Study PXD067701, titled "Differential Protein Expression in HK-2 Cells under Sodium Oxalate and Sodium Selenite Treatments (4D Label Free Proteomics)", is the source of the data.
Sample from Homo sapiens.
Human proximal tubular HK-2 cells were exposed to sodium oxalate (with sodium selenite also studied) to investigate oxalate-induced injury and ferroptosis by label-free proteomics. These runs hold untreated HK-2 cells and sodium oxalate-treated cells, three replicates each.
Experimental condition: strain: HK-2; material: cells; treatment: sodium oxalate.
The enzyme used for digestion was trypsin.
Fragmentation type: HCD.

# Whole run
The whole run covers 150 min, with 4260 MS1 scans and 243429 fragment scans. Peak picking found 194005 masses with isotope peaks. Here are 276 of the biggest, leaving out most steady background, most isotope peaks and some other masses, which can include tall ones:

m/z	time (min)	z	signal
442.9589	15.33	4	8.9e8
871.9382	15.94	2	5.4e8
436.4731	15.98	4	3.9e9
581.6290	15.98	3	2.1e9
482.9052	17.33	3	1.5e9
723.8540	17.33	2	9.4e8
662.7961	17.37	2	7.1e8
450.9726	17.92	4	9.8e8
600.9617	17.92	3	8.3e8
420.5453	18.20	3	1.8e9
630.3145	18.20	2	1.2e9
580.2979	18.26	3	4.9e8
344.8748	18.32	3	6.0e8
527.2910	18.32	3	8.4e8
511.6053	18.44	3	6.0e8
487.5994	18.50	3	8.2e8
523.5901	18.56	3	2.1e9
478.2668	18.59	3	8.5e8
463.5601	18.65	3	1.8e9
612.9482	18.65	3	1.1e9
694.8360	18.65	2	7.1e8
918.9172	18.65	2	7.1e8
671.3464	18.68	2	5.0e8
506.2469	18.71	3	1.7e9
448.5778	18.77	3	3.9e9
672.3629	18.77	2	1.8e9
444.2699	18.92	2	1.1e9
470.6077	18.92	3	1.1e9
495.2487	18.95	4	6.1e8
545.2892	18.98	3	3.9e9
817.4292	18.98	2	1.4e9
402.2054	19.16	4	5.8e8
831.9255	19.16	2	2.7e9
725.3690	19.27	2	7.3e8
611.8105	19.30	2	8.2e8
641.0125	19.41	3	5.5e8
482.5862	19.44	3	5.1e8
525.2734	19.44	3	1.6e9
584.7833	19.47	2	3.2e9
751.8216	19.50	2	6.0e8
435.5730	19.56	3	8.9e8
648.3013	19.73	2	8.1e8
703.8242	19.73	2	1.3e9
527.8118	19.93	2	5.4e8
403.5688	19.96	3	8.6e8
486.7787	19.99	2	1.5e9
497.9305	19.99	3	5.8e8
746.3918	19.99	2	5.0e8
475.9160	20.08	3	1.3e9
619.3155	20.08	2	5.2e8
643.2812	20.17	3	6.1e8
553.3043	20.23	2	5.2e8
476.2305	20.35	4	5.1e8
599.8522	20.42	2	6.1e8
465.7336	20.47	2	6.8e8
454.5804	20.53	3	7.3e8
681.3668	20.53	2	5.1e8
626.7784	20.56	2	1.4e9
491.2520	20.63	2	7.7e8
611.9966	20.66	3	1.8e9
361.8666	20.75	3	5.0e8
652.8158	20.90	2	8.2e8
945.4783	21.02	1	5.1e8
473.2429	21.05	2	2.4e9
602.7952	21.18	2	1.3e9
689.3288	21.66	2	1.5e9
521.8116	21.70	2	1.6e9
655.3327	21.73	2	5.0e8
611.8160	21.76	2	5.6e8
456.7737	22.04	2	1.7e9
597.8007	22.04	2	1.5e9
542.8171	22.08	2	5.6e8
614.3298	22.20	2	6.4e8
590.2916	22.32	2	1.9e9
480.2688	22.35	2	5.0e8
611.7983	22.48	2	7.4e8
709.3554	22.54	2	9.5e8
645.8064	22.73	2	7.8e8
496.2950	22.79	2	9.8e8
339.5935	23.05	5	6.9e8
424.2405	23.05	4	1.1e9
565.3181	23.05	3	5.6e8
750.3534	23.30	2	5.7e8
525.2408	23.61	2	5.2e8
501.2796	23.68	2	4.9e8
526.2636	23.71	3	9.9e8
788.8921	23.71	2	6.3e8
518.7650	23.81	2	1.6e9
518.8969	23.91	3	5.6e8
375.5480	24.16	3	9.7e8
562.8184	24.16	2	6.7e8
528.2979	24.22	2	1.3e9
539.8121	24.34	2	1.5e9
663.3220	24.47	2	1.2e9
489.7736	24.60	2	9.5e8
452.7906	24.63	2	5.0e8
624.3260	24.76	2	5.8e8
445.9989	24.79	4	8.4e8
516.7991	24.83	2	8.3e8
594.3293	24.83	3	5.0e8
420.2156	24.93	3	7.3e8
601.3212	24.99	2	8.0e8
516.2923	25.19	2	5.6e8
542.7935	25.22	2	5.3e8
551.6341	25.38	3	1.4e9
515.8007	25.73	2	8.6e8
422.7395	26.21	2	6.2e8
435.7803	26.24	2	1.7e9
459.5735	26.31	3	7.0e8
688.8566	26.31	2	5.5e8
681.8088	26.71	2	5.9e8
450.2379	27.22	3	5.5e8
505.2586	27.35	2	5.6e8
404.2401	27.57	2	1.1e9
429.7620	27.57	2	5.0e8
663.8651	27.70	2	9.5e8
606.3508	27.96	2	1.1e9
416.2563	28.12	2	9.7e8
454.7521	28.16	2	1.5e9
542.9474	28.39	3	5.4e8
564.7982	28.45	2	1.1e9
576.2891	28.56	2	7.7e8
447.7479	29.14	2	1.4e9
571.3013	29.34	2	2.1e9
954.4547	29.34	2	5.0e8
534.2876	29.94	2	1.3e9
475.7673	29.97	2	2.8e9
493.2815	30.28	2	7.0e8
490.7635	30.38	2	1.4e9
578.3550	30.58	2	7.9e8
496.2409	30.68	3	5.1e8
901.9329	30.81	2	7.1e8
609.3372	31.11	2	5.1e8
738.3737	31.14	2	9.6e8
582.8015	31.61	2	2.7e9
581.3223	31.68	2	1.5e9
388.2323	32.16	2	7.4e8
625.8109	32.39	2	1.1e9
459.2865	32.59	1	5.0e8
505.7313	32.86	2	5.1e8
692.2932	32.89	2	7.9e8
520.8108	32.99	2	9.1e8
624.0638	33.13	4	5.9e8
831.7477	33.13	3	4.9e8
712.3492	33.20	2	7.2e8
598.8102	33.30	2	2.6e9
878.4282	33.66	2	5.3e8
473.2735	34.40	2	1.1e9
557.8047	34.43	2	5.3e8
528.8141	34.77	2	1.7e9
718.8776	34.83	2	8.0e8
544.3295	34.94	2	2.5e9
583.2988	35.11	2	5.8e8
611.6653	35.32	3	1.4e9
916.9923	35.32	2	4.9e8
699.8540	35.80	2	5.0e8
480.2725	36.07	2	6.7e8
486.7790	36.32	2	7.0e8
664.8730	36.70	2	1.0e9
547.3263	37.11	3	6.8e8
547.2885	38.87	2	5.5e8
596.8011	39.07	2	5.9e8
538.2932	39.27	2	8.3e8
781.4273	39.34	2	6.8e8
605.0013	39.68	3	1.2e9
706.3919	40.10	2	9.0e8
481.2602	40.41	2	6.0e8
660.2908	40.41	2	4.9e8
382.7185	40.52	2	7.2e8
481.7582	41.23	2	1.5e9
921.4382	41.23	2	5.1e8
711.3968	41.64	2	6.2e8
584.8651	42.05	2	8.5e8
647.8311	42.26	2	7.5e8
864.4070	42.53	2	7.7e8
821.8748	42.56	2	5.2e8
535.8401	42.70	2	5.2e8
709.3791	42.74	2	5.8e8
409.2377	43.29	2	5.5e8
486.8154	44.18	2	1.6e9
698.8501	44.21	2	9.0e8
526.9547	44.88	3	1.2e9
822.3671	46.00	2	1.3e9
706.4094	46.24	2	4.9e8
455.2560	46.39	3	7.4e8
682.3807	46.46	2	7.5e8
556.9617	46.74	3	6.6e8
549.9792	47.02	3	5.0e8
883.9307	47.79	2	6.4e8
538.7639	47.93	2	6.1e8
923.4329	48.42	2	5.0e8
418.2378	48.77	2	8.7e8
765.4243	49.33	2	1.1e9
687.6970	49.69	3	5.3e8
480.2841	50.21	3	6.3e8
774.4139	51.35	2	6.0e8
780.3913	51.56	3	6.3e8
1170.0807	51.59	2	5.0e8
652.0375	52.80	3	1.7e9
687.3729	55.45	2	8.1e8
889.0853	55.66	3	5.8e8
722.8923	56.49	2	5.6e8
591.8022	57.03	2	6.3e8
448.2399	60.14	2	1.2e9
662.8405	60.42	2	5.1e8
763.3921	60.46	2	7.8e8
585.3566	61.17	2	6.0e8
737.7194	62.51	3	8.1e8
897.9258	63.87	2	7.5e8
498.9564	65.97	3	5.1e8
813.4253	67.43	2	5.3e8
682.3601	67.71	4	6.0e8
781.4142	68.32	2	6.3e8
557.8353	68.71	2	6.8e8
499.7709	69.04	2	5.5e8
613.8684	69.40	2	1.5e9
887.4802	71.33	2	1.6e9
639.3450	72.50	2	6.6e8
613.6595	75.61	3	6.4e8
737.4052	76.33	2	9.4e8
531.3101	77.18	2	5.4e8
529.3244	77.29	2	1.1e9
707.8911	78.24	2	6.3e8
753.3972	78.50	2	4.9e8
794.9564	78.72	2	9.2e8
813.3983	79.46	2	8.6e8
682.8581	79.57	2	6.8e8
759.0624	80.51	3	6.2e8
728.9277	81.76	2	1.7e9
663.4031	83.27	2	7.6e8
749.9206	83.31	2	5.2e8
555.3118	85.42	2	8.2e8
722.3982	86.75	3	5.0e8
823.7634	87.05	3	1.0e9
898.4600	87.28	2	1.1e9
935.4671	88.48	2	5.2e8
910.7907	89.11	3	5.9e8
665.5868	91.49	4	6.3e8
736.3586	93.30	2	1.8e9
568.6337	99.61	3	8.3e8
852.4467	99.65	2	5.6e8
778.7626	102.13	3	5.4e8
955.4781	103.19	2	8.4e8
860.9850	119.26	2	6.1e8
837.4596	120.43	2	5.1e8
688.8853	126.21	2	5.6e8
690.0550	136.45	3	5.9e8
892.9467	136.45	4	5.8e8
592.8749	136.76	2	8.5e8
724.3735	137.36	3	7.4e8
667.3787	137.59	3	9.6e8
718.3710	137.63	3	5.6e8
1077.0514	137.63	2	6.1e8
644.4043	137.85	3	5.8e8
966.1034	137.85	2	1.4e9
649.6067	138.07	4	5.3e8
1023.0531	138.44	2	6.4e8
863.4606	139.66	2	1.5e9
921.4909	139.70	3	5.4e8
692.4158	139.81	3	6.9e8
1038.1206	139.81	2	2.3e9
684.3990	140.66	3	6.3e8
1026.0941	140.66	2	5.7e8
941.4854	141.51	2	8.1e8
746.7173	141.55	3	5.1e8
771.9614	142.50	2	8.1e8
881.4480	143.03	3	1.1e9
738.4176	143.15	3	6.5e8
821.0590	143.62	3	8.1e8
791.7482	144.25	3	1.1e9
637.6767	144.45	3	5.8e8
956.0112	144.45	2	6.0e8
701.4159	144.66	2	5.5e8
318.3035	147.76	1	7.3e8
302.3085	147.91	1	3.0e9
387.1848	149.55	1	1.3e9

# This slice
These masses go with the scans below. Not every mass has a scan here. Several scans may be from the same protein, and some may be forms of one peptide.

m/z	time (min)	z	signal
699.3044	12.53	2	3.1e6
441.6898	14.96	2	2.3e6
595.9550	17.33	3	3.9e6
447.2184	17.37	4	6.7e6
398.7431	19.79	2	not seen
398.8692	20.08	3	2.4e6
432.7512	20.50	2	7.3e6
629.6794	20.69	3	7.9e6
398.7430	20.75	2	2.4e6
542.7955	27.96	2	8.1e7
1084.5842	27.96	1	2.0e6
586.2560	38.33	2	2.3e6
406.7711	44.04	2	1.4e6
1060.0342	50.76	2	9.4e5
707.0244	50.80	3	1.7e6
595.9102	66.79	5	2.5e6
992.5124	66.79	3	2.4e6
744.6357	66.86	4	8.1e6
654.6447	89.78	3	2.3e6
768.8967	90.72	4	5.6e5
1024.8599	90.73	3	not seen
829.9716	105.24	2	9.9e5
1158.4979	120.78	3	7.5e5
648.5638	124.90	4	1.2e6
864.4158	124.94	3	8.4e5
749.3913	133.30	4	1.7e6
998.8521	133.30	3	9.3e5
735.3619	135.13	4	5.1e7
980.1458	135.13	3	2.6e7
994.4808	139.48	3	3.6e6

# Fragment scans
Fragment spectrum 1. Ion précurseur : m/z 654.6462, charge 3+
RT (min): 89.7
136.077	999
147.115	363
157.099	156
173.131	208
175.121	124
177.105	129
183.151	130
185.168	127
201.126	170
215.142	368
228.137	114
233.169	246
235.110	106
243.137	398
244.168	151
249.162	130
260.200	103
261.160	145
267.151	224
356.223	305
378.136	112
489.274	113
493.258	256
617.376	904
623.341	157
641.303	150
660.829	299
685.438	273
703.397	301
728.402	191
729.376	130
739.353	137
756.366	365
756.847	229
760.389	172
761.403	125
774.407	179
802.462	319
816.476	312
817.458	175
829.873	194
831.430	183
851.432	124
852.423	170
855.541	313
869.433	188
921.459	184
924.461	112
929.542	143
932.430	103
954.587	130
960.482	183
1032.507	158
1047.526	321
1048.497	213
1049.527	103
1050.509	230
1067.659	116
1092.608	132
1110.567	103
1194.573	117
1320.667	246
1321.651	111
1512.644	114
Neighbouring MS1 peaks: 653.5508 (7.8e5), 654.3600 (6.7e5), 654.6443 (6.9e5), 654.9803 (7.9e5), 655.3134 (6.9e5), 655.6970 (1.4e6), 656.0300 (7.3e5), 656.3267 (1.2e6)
Peak identities: 147.115 (y1), 157.099 (b2), 260.200 (y2), 623.341 (y5), 641.303 (y11^2), 760.389 (y6), 829.873 (y14^2), 831.430 (y7), 960.482 (y8), 1047.526 (y9), 1194.573 (y10)
Peptide: VGFFDDSFSEAHSEFLK [0.99]
Source protein: Protein disulfide-isomerase A3 (PDIA3, P30101)

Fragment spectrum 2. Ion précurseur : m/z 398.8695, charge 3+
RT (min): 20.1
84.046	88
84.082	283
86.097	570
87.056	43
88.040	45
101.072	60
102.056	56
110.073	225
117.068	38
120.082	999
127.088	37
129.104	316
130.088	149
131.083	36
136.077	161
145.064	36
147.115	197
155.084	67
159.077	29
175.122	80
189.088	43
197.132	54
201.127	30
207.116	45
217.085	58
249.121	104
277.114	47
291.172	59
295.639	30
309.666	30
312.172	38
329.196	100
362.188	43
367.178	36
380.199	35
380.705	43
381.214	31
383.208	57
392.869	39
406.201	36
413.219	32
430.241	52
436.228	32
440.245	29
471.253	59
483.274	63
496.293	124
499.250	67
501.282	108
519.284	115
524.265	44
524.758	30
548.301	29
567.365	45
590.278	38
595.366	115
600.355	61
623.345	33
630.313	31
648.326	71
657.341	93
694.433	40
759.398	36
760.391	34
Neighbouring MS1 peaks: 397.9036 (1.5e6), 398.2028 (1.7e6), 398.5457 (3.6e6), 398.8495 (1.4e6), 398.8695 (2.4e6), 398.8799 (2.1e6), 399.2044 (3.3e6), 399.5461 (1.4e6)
Peak identities: 84.046 (imm(E-18)), 84.082 (imm(K-17)), 86.097 (imm(L/I)), 102.056 (imm(E)), 110.073 (imm(H)), 120.082 (imm(F)), 129.104 (y1-18), 130.088 (y1-17), 147.115 (y1), 189.088 (int(SE-28)), 207.116 (a2), 217.085 (int(SE)), 312.172 (y5^2), 380.705 (y6^2), 392.869 (parent-18^3), 519.284 (y4-17), 524.265 (y9^2), 623.345 (y5), 760.391 (y6)
Peptide: FSEAHSEFLK [0.35] or something else [0.65]
Source protein: Protein disulfide-isomerase A3 (PDIA3, P30101), if the peptide is right

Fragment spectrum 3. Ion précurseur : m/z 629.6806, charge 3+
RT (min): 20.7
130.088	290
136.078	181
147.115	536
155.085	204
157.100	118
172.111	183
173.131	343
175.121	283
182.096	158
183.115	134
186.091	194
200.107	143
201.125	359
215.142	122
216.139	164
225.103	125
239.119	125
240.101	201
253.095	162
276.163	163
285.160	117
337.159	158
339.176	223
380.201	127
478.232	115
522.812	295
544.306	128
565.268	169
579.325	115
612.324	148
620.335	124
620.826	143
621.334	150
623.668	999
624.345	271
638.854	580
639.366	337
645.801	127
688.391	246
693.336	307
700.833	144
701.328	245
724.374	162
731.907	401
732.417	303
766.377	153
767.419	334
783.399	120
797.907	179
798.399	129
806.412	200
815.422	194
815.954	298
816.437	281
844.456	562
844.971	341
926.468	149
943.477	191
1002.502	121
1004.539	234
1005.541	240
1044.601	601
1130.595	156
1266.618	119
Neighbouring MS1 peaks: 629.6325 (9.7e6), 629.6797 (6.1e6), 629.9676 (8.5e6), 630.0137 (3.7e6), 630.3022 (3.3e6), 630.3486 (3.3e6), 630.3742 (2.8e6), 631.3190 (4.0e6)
Peak identities: 130.088 (y1-17), 147.115 (y1), 172.111 (a2), 182.096 (b2-18), 200.107 (b2), 239.119 (b3-18), 240.101 (b3-17), 276.163 (y4^2), 337.159 (b4-17), 544.306 (y14^3), 623.668 (parent-18^3), 638.854 (y10^2), 688.391 (y11^2), 724.374 (b14-18^2), 731.907 (y12^2), 767.419 (y13^2), 797.907 (b15-18^2), 798.399 (b15-17^2), 815.954 (y14^2), 844.456 (y15^2)
Peptide: QAGPASVPLRTEEEFKK [0.99]
Source protein: Protein disulfide-isomerase A3 (PDIA3, P30101)

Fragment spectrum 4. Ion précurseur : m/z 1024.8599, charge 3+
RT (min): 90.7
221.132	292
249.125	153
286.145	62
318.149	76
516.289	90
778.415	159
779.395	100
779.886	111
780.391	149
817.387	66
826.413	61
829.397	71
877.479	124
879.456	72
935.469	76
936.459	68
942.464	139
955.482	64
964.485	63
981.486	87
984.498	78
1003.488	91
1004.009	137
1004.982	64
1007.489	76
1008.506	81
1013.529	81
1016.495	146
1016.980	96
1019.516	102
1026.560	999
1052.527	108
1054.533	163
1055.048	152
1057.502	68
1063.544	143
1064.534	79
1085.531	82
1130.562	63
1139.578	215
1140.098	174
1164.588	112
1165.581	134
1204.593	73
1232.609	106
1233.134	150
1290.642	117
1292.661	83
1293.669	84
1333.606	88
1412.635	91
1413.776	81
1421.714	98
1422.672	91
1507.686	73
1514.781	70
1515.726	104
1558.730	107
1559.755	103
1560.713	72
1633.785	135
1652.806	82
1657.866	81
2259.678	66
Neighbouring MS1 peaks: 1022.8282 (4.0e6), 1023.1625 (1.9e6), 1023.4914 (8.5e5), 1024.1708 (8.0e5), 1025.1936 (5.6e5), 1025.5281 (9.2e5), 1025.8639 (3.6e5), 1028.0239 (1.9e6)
Peak identities: 221.132 (a2), 249.125 (b2), 318.149 (b3-18), 516.289 (y5), 778.415 (y7), 779.886 (y14^2), 780.391 (y14^2 M+1), 826.413 (b15^2), 877.479 (y8), 1004.009 (y18^2), 1054.533 (y19^2), 1063.544 (y10), 1164.588 (y11), 1292.661 (y12), 1293.669 (y12 M+1), 1421.714 (y13), 1514.781 (b14), 1558.730 (y14), 1633.785 (b15-18)
Peptide: TFSASDWGLTHLVVHEQTGEVYVGAVNR [0.90]
Source protein: Plexin-A1 (PLXNA1, Q9UIW2)

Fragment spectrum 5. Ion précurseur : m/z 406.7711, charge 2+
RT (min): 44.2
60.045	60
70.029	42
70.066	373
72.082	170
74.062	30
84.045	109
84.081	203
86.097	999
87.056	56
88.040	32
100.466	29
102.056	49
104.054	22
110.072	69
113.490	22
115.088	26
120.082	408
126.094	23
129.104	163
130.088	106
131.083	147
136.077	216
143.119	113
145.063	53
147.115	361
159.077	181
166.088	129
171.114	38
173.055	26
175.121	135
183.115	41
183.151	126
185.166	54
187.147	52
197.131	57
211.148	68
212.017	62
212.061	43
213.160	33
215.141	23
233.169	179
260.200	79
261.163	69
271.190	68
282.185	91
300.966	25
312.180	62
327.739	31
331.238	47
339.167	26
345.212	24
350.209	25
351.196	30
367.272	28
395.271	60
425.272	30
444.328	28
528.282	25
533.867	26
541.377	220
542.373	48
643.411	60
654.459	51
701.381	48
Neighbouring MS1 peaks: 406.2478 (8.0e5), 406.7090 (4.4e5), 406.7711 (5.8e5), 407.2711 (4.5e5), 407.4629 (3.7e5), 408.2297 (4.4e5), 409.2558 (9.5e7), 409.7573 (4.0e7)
Peak identities: 60.045 (a1), 70.066 (imm(P)), 84.081 (imm(K-17)), 86.097 (imm(L/I)), 129.104 (y1-18), 130.088 (y1-17), 131.083 (a2), 147.115 (y1), 159.077 (b2), 183.151 (int(LP-28)), 211.148 (int(LP)), 260.200 (y2), 271.190 (y5^2), 282.185 (int(ALP)), 327.739 (y6^2), 331.238 (y3), 395.271 (int(ALPL)), 444.328 (y4), 541.377 (y5), 654.459 (y6)
Peptide: SALPLAIK [0.98]
Source protein: Plexin-A1 (PLXNA1, Q9UIW2) (or a close relative)

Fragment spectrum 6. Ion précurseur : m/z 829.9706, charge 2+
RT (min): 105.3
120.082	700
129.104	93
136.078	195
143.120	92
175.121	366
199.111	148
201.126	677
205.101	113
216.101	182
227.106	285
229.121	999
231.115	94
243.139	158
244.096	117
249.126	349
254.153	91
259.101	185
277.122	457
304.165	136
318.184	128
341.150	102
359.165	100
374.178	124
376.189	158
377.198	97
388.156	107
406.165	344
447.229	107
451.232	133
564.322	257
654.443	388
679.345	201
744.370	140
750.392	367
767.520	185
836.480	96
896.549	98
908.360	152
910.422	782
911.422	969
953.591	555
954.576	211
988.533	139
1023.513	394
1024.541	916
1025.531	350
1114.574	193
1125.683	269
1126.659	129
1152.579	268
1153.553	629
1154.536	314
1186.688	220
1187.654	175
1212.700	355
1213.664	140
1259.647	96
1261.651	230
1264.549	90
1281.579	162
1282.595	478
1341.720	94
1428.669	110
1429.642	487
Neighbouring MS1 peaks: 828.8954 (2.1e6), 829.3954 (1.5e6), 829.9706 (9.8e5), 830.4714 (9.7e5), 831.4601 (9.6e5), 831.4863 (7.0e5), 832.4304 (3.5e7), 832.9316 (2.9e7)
Peak identities: 120.082 (imm(F)), 175.121 (y1), 205.101 (b2), 318.184 (b3), 447.229 (b4), 654.443 (y6), 767.520 (y7), 896.549 (y8), 953.591 (y9), 1125.683 (y11), 1212.700 (y12), 1341.720 (y13)
Peptide: FGLESTAGEIPVVAIR [0.99]
Source protein: Protein disulfide-isomerase A3 (PDIA3, P30101)

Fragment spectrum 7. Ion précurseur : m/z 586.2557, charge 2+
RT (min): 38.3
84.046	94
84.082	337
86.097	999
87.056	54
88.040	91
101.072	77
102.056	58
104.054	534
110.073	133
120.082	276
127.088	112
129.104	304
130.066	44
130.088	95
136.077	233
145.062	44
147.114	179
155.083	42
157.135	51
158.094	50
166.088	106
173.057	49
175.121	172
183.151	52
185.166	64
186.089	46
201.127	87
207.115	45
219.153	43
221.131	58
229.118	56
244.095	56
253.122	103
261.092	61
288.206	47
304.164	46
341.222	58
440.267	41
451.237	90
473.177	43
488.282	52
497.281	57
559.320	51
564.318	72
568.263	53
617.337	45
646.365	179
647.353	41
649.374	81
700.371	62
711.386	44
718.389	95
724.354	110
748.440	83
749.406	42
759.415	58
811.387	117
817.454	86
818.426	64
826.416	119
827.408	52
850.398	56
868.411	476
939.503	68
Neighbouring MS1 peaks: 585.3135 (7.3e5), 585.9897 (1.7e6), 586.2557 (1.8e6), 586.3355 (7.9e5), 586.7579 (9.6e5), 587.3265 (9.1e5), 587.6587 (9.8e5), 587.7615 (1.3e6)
Peak identities: 84.046 (imm(E-18)), 86.097 (imm(L/I)), 88.040 (a1), 102.056 (imm(E)), 104.054 (imm(M)), 120.082 (imm(F)), 145.062 (a2), 158.094 (y1-17), 173.057 (b2), 175.121 (y1), 304.164 (y2), 451.237 (y3), 564.318 (y4), 724.354 (y5), 811.387 (y6), 850.398 (y7-18), 868.411 (y7)
Peptide: DGMGSC(cam)LFER [0.99]
Source protein: Disintegrin and metalloproteinase domain-containing protein 15 (ADAM15, Q13444)

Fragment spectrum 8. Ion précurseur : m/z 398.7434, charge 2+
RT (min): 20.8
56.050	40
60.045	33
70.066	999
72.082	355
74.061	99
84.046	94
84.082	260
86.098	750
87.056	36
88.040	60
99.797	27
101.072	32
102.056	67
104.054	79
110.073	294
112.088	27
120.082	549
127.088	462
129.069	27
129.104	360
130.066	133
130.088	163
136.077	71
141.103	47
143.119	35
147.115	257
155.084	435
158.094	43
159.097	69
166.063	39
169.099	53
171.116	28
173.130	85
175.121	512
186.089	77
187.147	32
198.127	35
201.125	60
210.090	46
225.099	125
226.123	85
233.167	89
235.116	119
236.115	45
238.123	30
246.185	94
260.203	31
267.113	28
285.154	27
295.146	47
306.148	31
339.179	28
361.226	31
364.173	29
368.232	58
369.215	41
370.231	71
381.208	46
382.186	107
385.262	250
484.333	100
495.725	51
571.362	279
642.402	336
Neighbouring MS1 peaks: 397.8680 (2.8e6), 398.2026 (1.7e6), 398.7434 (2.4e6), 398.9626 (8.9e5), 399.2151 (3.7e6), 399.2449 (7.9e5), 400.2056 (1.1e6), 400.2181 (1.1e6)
Peak identities: 60.045 (imm(S)), 70.066 (imm(P)), 72.082 (imm(V)), 86.098 (imm(L/I)), 112.088 (imm(R-17)), 127.088 (a2), 141.103 (int(PA-28)), 155.084 (b2), 158.094 (y1-17), 169.099 (int(PA)), 175.121 (y1), 198.127 (a3), 226.123 (b3), 295.146 (b4-18), 361.226 (y7-18^2), 368.232 (y3-17), 370.231 (y7^2), 385.262 (y3), 484.333 (y4), 571.362 (y5), 642.402 (y6)
Peptide: GPASVPLR [0.99]
Source protein: Protein disulfide-isomerase A3 (PDIA3, P30101)

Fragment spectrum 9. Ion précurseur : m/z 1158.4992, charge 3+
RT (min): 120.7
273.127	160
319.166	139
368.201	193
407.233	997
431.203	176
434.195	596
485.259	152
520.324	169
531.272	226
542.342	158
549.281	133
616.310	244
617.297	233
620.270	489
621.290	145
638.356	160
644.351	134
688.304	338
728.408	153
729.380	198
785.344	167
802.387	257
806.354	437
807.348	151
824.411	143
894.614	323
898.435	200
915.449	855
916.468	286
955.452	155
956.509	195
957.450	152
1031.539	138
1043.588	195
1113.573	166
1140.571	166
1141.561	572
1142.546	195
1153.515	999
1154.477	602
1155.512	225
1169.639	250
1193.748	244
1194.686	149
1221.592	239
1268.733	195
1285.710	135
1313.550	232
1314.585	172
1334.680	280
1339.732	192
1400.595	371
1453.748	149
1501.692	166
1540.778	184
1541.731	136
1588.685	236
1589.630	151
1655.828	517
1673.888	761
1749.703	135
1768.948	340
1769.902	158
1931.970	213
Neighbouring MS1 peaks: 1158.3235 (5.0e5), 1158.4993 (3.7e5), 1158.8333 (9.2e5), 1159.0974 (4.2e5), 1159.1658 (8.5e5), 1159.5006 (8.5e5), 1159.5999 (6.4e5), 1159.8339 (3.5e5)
Peak identities: 319.166 (y3), 434.195 (y4), 620.270 (y5), 638.356 (b6-18), 806.354 (y6), 1153.515 (y9), 1221.592 (b10), 1313.550 (y10), 1334.680 (b11), 1400.595 (y11), 1588.685 (y13)
Peptide: EKLDGLYEC(cam)ILC(cam)AC(cam)C(cam)STSC(cam)PSYWWN(deam)GDK [0.90]
Source protein: Succinate dehydrogenase [ubiquinone] iron-sulfur subunit, mitochondrial (SDHB, P21912)

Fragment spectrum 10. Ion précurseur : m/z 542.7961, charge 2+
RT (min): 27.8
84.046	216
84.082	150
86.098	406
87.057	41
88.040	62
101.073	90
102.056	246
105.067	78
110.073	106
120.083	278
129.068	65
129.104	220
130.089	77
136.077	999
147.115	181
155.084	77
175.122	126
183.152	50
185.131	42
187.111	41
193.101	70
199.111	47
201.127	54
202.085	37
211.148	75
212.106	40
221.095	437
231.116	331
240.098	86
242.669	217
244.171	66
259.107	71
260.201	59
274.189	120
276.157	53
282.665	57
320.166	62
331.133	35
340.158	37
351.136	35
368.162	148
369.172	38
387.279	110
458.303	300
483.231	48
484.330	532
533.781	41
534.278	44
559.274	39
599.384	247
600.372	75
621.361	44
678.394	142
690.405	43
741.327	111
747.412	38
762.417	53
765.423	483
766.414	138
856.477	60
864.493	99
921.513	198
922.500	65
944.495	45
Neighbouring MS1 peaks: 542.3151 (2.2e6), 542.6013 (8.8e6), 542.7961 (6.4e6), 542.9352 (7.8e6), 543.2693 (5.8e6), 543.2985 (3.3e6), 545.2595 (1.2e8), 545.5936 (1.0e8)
Peak identities: 84.082 (imm(K-17)), 86.098 (imm(L/I)), 129.104 (y1-18), 130.089 (y1-17), 136.077 (imm(Y)), 147.115 (y1), 187.111 (int(VS)), 193.101 (a2), 199.111 (int(PT)), 221.095 (b2), 260.201 (y2), 320.166 (b3), 458.303 (y4), 534.278 (parent-17^2), 621.361 (y5), 678.394 (y6), 747.412 (y7-18), 765.423 (y7), 864.493 (y8), 921.513 (y9)
Peptide: YGVSGYPTLK [0.99]
Source protein: Protein disulfide-isomerase A3 (PDIA3, P30101)

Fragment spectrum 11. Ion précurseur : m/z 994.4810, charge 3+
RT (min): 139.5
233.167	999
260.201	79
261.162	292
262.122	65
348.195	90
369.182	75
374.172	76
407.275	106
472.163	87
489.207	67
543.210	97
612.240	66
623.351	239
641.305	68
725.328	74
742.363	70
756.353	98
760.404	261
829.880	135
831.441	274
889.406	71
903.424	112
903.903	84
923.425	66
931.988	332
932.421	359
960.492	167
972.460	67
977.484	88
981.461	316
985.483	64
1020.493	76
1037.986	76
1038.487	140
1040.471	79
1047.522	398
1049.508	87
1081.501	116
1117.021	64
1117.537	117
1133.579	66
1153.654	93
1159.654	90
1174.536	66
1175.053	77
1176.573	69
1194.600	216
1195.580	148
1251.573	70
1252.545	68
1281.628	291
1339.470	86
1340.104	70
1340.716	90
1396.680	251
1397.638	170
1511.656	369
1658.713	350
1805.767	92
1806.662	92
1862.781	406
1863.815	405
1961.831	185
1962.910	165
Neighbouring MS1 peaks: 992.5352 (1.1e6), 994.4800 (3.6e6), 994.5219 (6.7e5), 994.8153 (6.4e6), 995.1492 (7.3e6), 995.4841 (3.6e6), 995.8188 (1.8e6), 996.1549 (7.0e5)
Against scan 1, this peptide measures about 1019.50 Da heavier. The peaks in common include scan 1's y2, y5, y6, y7, y8, y9, y11^2 and y14^2.
Peak identities: 233.167 (a2), 260.201 (y2), 261.162 (b2), 348.195 (b3), 374.172 (int(SDK(carb))), 407.275 (y3), 623.351 (y5), 641.305 (y11^2), 756.353 (y13^2), 760.404 (y6), 829.880 (y14^2), 831.441 (y7), 889.406 (b8-18), 903.424 (y15^2), 923.425 (y16-17^2), 960.492 (y8), 972.460 (y17-18^2), 981.461 (y17^2), 1020.493 (b9), 1037.986 (y18^2), 1038.487 (y18^2 M+1), 1047.522 (y9), 1081.501 (y19^2), 1117.021 (y20^2), 1174.536 (y21^2), 1176.573 (b11), 1194.600 (y10), 1251.573 (y22-17^2), 1281.628 (y11), 1511.656 (y13), 1658.713 (y14), 1805.767 (y15)
Peptide: FISDK(carb)DASIVGFFDDSFSEAHSEFLK [0.90]
Source protein: Protein disulfide-isomerase A3 (PDIA3, P30101)

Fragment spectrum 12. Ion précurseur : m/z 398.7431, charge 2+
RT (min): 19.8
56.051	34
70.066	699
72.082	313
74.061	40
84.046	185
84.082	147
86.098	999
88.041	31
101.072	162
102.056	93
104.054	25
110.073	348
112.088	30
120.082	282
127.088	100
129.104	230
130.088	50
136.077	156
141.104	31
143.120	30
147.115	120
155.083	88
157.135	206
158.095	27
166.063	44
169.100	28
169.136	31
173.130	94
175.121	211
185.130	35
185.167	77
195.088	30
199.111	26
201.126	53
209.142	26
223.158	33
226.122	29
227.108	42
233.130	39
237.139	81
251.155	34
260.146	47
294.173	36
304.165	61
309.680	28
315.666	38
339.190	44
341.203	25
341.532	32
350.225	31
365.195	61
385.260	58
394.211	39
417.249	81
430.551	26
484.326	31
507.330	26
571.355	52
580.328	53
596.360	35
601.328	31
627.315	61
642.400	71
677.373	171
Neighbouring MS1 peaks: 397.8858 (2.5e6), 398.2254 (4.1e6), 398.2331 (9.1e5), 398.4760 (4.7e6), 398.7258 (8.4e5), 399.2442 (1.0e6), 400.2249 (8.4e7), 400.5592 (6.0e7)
Same precursor as scan 8. Shared peaks include that scan's b2, b3, y1, y3, y4, y5 and y6.
Peak identities: 70.066 (imm(P)), 72.082 (imm(V)), 86.098 (imm(L/I)), 112.088 (imm(R-17)), 127.088 (a2), 141.104 (int(PA-28)), 155.083 (b2), 158.095 (y1-17), 169.100 (int(PA)), 175.121 (y1), 226.122 (b3), 385.260 (y3), 394.211 (b5-18), 484.326 (y4), 571.355 (y5), 642.400 (y6)
Peptide: GPASVPLR [0.60] or something else [0.40]
Source protein: Protein disulfide-isomerase A3 (PDIA3, P30101), if the peptide is right

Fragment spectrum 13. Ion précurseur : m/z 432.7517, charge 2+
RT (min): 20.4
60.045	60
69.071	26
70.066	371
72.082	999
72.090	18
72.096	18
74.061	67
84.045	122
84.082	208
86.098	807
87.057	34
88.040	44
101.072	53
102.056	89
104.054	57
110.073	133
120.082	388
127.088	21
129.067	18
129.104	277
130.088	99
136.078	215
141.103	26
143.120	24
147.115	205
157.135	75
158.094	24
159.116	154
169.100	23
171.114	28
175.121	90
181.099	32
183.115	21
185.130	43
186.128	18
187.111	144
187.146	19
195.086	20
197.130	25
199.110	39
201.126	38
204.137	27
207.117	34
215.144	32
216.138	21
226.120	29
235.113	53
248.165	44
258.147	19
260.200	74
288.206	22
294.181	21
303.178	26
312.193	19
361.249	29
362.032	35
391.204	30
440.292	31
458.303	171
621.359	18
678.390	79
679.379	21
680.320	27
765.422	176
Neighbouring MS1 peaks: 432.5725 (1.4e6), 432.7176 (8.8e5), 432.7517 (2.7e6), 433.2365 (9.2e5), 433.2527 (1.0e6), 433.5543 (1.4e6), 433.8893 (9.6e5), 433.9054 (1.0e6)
Peak identities: 60.045 (imm(S)), 70.066 (imm(P)), 72.082 (imm(V)), 74.061 (imm(T)), 84.082 (imm(K-17)), 86.098 (imm(L/I)), 129.104 (y1-18), 130.088 (y1-17), 136.078 (imm(Y)), 147.115 (y1), 159.116 (a2), 169.100 (b2-18), 171.114 (int(PT-28)), 181.099 (int(PT-18)), 187.111 (b2), 187.146 (int(TL-28)), 197.130 (int(TL-18)), 199.110 (int(PT)), 215.144 (int(TL)), 216.138 (a3), 226.120 (b3-18), 260.200 (y2), 312.193 (int(PTL)), 361.249 (y3), 440.292 (y4-18), 458.303 (y4), 678.390 (y6), 765.422 (y7)
Peptide: VSGYPTLK [0.50] or VSGYPTIK [0.50]
I/L variants: identical fragment masses.
Source protein: Protein disulfide-isomerase A3 (PDIA3, P30101) (or a close relative)

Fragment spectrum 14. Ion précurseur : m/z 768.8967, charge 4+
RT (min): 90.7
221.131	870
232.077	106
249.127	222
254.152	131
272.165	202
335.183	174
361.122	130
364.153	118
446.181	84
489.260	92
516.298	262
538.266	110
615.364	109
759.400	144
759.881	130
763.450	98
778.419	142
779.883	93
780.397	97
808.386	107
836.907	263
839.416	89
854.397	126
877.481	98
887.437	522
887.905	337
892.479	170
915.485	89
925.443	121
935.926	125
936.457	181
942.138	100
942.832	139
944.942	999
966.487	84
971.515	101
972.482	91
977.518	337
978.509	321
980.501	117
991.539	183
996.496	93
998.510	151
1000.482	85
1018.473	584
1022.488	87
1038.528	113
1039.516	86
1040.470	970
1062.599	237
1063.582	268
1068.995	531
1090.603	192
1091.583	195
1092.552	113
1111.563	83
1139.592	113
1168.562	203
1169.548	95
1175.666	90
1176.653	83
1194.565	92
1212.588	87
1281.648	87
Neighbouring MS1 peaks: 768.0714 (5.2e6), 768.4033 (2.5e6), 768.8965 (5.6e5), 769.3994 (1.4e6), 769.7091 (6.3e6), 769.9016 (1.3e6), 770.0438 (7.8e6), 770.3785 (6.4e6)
The same neutral mass as scan 4, at another charge and at about the same time. The peaks in common include that scan's b2, y5, y7, y8 and y14^2.
Peak identities: 221.131 (a2), 249.127 (b2), 516.298 (y5), 615.364 (y6), 778.419 (y7), 779.883 (y14^2), 877.481 (y8), 942.138 (y26^3), 996.496 (b18-18^2), 1139.592 (y21^2), 1281.648 (y23-17^2)
Peptide: TFSASDWGLTHLVVHEQTGEVYVGAVNR [0.90]
Source protein: Plexin-A1 (PLXNA1, Q9UIW2)

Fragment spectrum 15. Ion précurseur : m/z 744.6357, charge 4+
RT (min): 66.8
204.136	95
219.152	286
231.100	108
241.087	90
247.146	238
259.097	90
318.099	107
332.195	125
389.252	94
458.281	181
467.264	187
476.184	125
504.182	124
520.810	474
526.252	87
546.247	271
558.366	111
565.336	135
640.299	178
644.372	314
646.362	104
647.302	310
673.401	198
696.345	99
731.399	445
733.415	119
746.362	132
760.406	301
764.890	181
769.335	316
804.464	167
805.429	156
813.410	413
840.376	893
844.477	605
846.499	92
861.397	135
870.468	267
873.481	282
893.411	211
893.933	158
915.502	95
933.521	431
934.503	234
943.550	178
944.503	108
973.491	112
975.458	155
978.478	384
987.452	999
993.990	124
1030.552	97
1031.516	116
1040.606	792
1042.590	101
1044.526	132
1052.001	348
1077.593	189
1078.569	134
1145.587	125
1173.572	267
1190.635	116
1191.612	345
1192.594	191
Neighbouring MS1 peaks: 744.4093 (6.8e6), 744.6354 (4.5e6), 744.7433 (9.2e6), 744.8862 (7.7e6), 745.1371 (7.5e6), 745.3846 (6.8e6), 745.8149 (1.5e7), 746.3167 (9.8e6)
Peak identities: 204.136 (y2), 332.195 (y3), 389.252 (b3), 558.366 (y5), 646.362 (b5), 673.401 (y6), 696.345 (y12^2), 760.406 (b6), 764.890 (y13^2), 813.410 (y14^2), 873.481 (b7), 893.411 (y15^2), 973.491 (b16^2), 978.478 (y17^2), 1030.552 (y9), 1052.001 (y18^2), 1077.593 (b9), 1190.635 (b10)
Peptide: KFIQENIFGIC(cam)PHMTEDNKDLIQGK [0.99]
Source protein: Protein disulfide-isomerase A3 (PDIA3, P30101)

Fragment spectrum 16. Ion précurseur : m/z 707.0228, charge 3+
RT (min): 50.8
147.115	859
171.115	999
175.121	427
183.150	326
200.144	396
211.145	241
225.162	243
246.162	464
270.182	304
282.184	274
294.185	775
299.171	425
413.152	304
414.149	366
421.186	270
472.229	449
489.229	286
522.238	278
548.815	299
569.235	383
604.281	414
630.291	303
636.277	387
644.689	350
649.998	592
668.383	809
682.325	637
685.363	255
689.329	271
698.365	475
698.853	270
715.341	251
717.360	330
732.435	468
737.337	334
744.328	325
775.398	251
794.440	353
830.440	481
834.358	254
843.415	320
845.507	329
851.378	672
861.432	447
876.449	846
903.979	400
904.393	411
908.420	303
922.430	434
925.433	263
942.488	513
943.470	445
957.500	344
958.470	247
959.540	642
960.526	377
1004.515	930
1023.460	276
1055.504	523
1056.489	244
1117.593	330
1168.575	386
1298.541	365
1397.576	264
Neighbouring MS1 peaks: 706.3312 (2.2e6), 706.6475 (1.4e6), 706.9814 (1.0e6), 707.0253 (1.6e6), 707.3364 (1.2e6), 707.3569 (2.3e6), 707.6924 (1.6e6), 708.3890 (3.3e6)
Peak identities: 147.115 (y1), 171.115 (b2), 270.182 (b3), 282.184 (int(PLA)), 421.186 (y3), 522.238 (y4), 636.277 (y5), 737.337 (y6), 834.358 (y7-17), 851.378 (y7), 904.393 (y8-18), 922.430 (y8), 925.433 (y16^2), 1023.460 (y9), 1298.541 (y11), 1397.576 (y12)
Peptide: GIVPLAK(carb)VDC(cam)TANTNTC(cam)NK [0.85] or something else [0.15]
Source protein: Protein disulfide-isomerase A3 (PDIA3, P30101)

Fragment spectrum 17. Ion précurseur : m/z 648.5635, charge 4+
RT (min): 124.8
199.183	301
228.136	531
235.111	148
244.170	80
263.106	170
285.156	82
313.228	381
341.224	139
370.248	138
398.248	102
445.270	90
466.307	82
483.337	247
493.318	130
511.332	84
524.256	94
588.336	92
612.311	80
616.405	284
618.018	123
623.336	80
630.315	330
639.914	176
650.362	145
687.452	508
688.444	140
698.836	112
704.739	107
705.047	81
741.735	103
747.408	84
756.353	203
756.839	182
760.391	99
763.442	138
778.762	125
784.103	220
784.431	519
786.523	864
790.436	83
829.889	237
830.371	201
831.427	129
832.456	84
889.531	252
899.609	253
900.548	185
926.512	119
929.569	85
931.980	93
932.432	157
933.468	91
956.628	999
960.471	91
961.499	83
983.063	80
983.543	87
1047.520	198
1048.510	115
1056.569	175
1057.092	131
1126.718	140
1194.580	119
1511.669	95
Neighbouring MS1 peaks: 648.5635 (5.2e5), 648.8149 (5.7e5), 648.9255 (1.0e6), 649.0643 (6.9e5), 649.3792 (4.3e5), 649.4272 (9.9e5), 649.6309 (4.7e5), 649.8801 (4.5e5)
Relative to scan 1, the neutral mass is about 629.31 Da heavier. Shared peaks include scan 1's y5, y6, y7, y8, y9 and y10.
Peak identities: 524.256 (y9^2), 623.336 (y5), 630.315 (b6), 698.836 (y12^2), 760.391 (y6), 831.427 (y7), 933.468 (b9), 960.471 (y8), 1047.520 (y9), 1194.580 (y10), 1511.669 (y13)
Peptide: DKDASIVGFFDDSFSEAHSEFLK [0.90]
Source protein: Protein disulfide-isomerase A3 (PDIA3, P30101)

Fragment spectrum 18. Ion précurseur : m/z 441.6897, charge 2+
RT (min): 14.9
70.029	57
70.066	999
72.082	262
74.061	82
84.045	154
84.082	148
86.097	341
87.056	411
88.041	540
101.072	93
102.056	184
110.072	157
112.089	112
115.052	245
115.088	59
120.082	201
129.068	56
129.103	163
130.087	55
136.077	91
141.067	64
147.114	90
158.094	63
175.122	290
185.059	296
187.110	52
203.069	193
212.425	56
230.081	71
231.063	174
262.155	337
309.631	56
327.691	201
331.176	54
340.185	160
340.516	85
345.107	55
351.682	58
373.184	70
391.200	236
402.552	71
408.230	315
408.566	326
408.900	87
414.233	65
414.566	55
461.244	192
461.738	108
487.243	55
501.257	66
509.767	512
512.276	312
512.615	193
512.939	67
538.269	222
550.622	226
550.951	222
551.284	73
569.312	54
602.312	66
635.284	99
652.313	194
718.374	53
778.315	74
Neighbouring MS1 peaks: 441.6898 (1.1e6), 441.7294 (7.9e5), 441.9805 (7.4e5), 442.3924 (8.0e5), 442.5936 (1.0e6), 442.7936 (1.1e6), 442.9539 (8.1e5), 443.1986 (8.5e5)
Peak identities: 84.045 (imm(E-18)), 87.056 (imm(N)), 88.041 (a1), 102.056 (imm(E)), 112.089 (imm(R-17)), 120.082 (imm(F)), 158.094 (y1-17), 175.122 (y1), 203.069 (a2), 231.063 (b2), 262.155 (y2), 345.107 (b3), 373.184 (y3-18), 391.200 (y3), 538.269 (y4), 635.284 (y5-17), 652.313 (y5)
Peptide: DDNFESR [0.98]
Source protein: Protein disulfide-isomerase A3 (PDIA3, P30101)

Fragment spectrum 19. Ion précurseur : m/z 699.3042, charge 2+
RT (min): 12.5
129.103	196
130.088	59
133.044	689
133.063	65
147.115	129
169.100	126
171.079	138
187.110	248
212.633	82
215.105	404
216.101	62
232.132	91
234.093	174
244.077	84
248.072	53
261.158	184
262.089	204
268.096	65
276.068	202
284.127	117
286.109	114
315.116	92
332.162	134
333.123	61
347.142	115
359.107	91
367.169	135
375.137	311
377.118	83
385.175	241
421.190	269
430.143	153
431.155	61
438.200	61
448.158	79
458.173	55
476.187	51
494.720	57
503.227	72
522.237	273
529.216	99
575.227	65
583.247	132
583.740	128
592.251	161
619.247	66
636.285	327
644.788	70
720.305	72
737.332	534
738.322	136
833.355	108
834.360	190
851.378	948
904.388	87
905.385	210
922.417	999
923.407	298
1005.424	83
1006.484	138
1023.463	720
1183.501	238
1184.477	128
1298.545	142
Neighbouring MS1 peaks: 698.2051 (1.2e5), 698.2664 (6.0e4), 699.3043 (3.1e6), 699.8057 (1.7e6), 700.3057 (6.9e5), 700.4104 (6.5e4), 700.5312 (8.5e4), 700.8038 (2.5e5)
Compared with scan 16, the neutral mass is about 721.45 Da lighter. The peaks in common include that scan's y1, y3, y4, y5, y6, y7, y8 and y9.
Peak identities: 129.103 (y1-18), 130.088 (y1-17), 133.044 (imm(C(cam))), 147.115 (y1), 187.110 (a2), 215.105 (b2), 216.101 (int(NT)), 234.093 (int(C(cam)T-28)), 244.077 (int(C(cam)T-18)), 248.072 (int(DC(cam)-28)), 261.158 (y2), 262.089 (int(C(cam)T)), 276.068 (int(DC(cam))), 315.116 (int(C(cam)TA-18)), 333.123 (int(C(cam)TA)), 347.142 (a3), 359.107 (int(DC(cam)T-18)), 375.137 (b3), 377.118 (int(DC(cam)T)), 421.190 (y3), 458.173 (b4-18), 476.187 (b4), 503.227 (y9-18^2), 522.237 (y4), 529.216 (b5-18), 583.247 (y10-18^2), 583.740 (y10-17^2), 592.251 (y10^2), 636.285 (y5), 720.305 (y6-17), 737.332 (y6), 833.355 (y7-18), 851.378 (y7), 905.385 (y8-17), 922.417 (y8), 1023.463 (y9), 1183.501 (y10)
Peptide: VDC(cam)TANTNTC(cam)NK [0.99]
Source protein: Protein disulfide-isomerase A3 (PDIA3, P30101)

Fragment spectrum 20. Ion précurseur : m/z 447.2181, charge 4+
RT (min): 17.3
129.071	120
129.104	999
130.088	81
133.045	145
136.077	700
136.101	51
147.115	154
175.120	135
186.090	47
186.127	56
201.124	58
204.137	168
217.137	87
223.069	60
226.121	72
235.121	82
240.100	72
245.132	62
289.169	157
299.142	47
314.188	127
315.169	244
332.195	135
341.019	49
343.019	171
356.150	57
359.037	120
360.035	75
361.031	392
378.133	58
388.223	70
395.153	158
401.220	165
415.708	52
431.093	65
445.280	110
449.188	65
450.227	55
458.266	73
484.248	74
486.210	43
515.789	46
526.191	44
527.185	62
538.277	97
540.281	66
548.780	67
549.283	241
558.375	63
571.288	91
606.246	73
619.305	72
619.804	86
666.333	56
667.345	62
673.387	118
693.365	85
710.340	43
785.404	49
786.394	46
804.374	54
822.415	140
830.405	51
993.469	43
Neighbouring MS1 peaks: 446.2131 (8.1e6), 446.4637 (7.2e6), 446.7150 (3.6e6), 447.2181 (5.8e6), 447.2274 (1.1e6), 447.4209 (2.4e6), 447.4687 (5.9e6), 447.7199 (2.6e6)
Against scan 15, this peptide measures about 1189.67 Da lighter. Recurring here: scan 15's y2, y3, y5 and y6.
Peak identities: 129.104 (y1-18), 130.088 (y1-17), 133.045 (a1), 147.115 (y1), 186.127 (y2-18), 204.137 (y2), 315.169 (y3-17), 332.195 (y3), 395.153 (b3), 445.280 (y4), 458.266 (y8^2), 515.789 (y9^2), 526.191 (b4), 558.375 (y5), 571.288 (y10-18^2), 673.387 (y6)
Peptide: C(cam)PHMTEDNKDLIQGK [0.99]
Source protein: Protein disulfide-isomerase A3 (PDIA3, P30101)

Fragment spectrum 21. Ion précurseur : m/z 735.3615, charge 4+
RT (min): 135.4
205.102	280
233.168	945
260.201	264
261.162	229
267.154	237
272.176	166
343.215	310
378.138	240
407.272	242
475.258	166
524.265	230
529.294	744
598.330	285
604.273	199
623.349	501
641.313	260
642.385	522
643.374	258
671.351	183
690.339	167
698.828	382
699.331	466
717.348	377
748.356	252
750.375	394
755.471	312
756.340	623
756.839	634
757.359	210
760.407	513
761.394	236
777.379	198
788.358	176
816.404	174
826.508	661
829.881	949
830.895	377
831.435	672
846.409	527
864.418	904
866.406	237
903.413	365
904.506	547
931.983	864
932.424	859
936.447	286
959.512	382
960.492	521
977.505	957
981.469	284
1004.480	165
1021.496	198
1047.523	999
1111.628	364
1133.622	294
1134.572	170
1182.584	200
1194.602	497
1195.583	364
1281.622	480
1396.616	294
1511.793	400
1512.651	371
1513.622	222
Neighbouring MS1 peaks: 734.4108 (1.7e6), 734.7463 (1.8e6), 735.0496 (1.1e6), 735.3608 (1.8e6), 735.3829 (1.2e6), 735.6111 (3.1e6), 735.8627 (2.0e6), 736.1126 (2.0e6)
Relative to scan 11, the neutral mass is about 43.00 Da lighter. Shared peaks include that scan's y9, y10, y11, y11^2, y13^2, y14^2, y15^2 and y17^2. Moved by the same mass: scan 11's b9 to 977.505.
Peak identities: 233.168 (a2), 260.201 (y2), 261.162 (b2), 407.272 (y3), 524.265 (y9^2), 623.349 (y5), 641.313 (y11^2), 698.828 (y12^2), 699.331 (y12^2 M+1), 756.340 (y13^2), 756.839 (y13^2 M+1), 760.407 (y6), 777.379 (b7), 829.881 (y14^2), 831.435 (y7), 846.409 (b8-18), 864.418 (b8), 903.413 (y15^2), 959.512 (b9-18), 960.492 (y8), 977.505 (b9), 981.469 (y17^2), 1047.523 (y9), 1194.602 (y10), 1281.622 (y11)
Peptide: FISDKDASIVGFFDDSFSEAHSEFLK [0.99]
Source protein: Protein disulfide-isomerase A3 (PDIA3, P30101)

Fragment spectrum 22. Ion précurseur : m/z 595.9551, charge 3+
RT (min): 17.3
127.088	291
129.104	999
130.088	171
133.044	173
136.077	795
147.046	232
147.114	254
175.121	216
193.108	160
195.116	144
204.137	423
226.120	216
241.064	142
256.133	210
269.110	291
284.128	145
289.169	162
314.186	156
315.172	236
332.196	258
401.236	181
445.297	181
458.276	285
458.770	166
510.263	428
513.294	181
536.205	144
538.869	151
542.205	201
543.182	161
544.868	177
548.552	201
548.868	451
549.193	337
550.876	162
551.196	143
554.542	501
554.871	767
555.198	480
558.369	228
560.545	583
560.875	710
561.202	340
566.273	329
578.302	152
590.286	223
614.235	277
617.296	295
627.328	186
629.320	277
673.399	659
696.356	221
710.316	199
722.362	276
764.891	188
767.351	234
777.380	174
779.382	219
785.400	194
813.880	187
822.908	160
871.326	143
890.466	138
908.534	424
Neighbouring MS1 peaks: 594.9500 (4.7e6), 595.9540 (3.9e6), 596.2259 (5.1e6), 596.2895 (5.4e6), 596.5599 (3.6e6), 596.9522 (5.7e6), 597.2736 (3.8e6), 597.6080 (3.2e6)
Same neutral mass as scan 20, in a different charge state and at about the same time. The peaks in common include that scan's y1, y2, y3, y5, y6 and y8^2.
Peak identities: 129.104 (y1-18), 130.088 (y1-17), 133.044 (a1), 147.114 (y1), 204.137 (y2), 314.186 (y3-18), 315.172 (y3-17), 332.196 (y3), 458.276 (y8^2), 510.263 (y13^3), 558.369 (y5), 590.286 (parent-17^3), 673.399 (y6), 696.356 (y12^2), 764.891 (y13^2), 871.326 (b7)
Peptide: C(cam)PHMTEDNKDLIQGK [0.99]
Source protein: Protein disulfide-isomerase A3 (PDIA3, P30101)

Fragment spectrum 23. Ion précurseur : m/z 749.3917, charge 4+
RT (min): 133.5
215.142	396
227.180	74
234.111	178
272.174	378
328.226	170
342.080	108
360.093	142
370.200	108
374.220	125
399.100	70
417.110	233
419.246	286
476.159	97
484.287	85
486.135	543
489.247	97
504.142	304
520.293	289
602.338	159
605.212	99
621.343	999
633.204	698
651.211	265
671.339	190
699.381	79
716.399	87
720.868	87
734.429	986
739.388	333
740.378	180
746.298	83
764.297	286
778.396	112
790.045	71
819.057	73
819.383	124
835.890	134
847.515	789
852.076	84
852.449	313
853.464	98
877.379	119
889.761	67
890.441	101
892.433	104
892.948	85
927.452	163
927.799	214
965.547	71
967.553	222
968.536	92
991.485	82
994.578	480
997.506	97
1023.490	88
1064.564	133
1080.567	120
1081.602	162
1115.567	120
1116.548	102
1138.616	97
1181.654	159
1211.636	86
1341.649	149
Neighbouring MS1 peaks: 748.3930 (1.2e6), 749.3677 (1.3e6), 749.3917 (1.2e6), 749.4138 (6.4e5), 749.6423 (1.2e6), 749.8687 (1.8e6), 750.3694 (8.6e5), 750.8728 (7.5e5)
Peak identities: 215.142 (b2), 328.226 (b3), 370.200 (y6^2), 374.220 (y3), 489.247 (y4), 602.338 (y5), 671.339 (y11^2), 720.868 (y12^2), 739.388 (y6), 778.396 (y13^2), 790.045 (y20^3), 819.057 (y21^3), 835.890 (y14^2), 852.076 (y22^3), 889.761 (y23^3), 892.433 (y15^2), 927.452 (y24^3), 965.547 (y8), 1064.564 (b10), 1080.567 (y9), 1181.654 (y10), 1211.636 (b11), 1341.649 (y11)
Peptide: TLLIVSHDQGFLDDVC(cam)TDIIHLDAQR [0.99]
Source protein: ATP-binding cassette sub-family F member 1 (ABCF1, Q8NE71)

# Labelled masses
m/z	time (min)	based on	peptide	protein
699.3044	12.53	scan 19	VDC(cam)TANTNTC(cam)NK	PDIA3
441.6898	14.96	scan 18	DDNFESR	PDIA3
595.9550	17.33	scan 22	C(cam)PHMTEDNKDLIQGK	PDIA3
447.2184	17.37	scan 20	C(cam)PHMTEDNKDLIQGK	PDIA3
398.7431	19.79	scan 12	GPASVPLR (uncertain)	PDIA3, if the peptide is right
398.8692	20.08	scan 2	FSEAHSEFLK (only a guess)	PDIA3, if the peptide is right
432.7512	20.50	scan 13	VSGYPTLK (I or L uncertain)	PDIA3 (or a close relative)
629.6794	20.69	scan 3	QAGPASVPLRTEEEFKK	PDIA3
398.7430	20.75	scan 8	GPASVPLR	PDIA3
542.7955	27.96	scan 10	YGVSGYPTLK	PDIA3
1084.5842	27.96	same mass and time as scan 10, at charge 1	YGVSGYPTLK	PDIA3
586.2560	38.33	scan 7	DGMGSC(cam)LFER	ADAM15
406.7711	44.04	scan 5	SALPLAIK	PLXNA1 (or a close relative)
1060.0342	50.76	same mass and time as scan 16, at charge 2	GIVPLAK(carb)VDC(cam)TANTNTC(cam)NK	PDIA3
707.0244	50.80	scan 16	GIVPLAK(carb)VDC(cam)TANTNTC(cam)NK	PDIA3
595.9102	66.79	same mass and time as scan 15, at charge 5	KFIQENIFGIC(cam)PHMTEDNKDLIQGK	PDIA3
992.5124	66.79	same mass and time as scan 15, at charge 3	KFIQENIFGIC(cam)PHMTEDNKDLIQGK	PDIA3
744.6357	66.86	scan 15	KFIQENIFGIC(cam)PHMTEDNKDLIQGK	PDIA3
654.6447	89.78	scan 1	VGFFDDSFSEAHSEFLK	PDIA3
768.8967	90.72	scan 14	TFSASDWGLTHLVVHEQTGEVYVGAVNR	PLXNA1
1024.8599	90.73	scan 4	TFSASDWGLTHLVVHEQTGEVYVGAVNR	PLXNA1
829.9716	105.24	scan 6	FGLESTAGEIPVVAIR	PDIA3
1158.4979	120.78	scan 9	EKLDGLYEC(cam)ILC(cam)AC(cam)C(cam)STSC(cam)PSYWWN(deam)GDK	SDHB
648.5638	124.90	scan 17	DKDASIVGFFDDSFSEAHSEFLK	PDIA3
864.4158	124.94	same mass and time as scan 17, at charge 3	DKDASIVGFFDDSFSEAHSEFLK	PDIA3
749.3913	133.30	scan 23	TLLIVSHDQGFLDDVC(cam)TDIIHLDAQR	ABCF1
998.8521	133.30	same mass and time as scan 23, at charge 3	TLLIVSHDQGFLDDVC(cam)TDIIHLDAQR	ABCF1
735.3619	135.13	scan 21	FISDKDASIVGFFDDSFSEAHSEFLK	PDIA3
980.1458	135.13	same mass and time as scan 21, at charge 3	FISDKDASIVGFFDDSFSEAHSEFLK	PDIA3
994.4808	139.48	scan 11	FISDK(carb)DASIVGFFDDSFSEAHSEFLK	PDIA3

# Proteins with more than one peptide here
- Scans 1, 3, 6, 8, 10, 11, 13, 15, 16, 17, 18, 19, 20, 21 and 22: 13 peptides of Protein disulfide-isomerase A3 (PDIA3, P30101). These scans cover residues 32-38, 76-104, 131-173, 234-258 and 314-329 of its 505 residues. 1 of the peptides could also come from a close relative. Scans 2 and 12 may belong here too.
- Scans 4, 5 and 14: 2 peptides of Plexin-A1 (PLXNA1, Q9UIW2). These scans cover residues 43-70 and 1709-1716 of its 1896 residues. 1 of the peptides could also come from a close relative.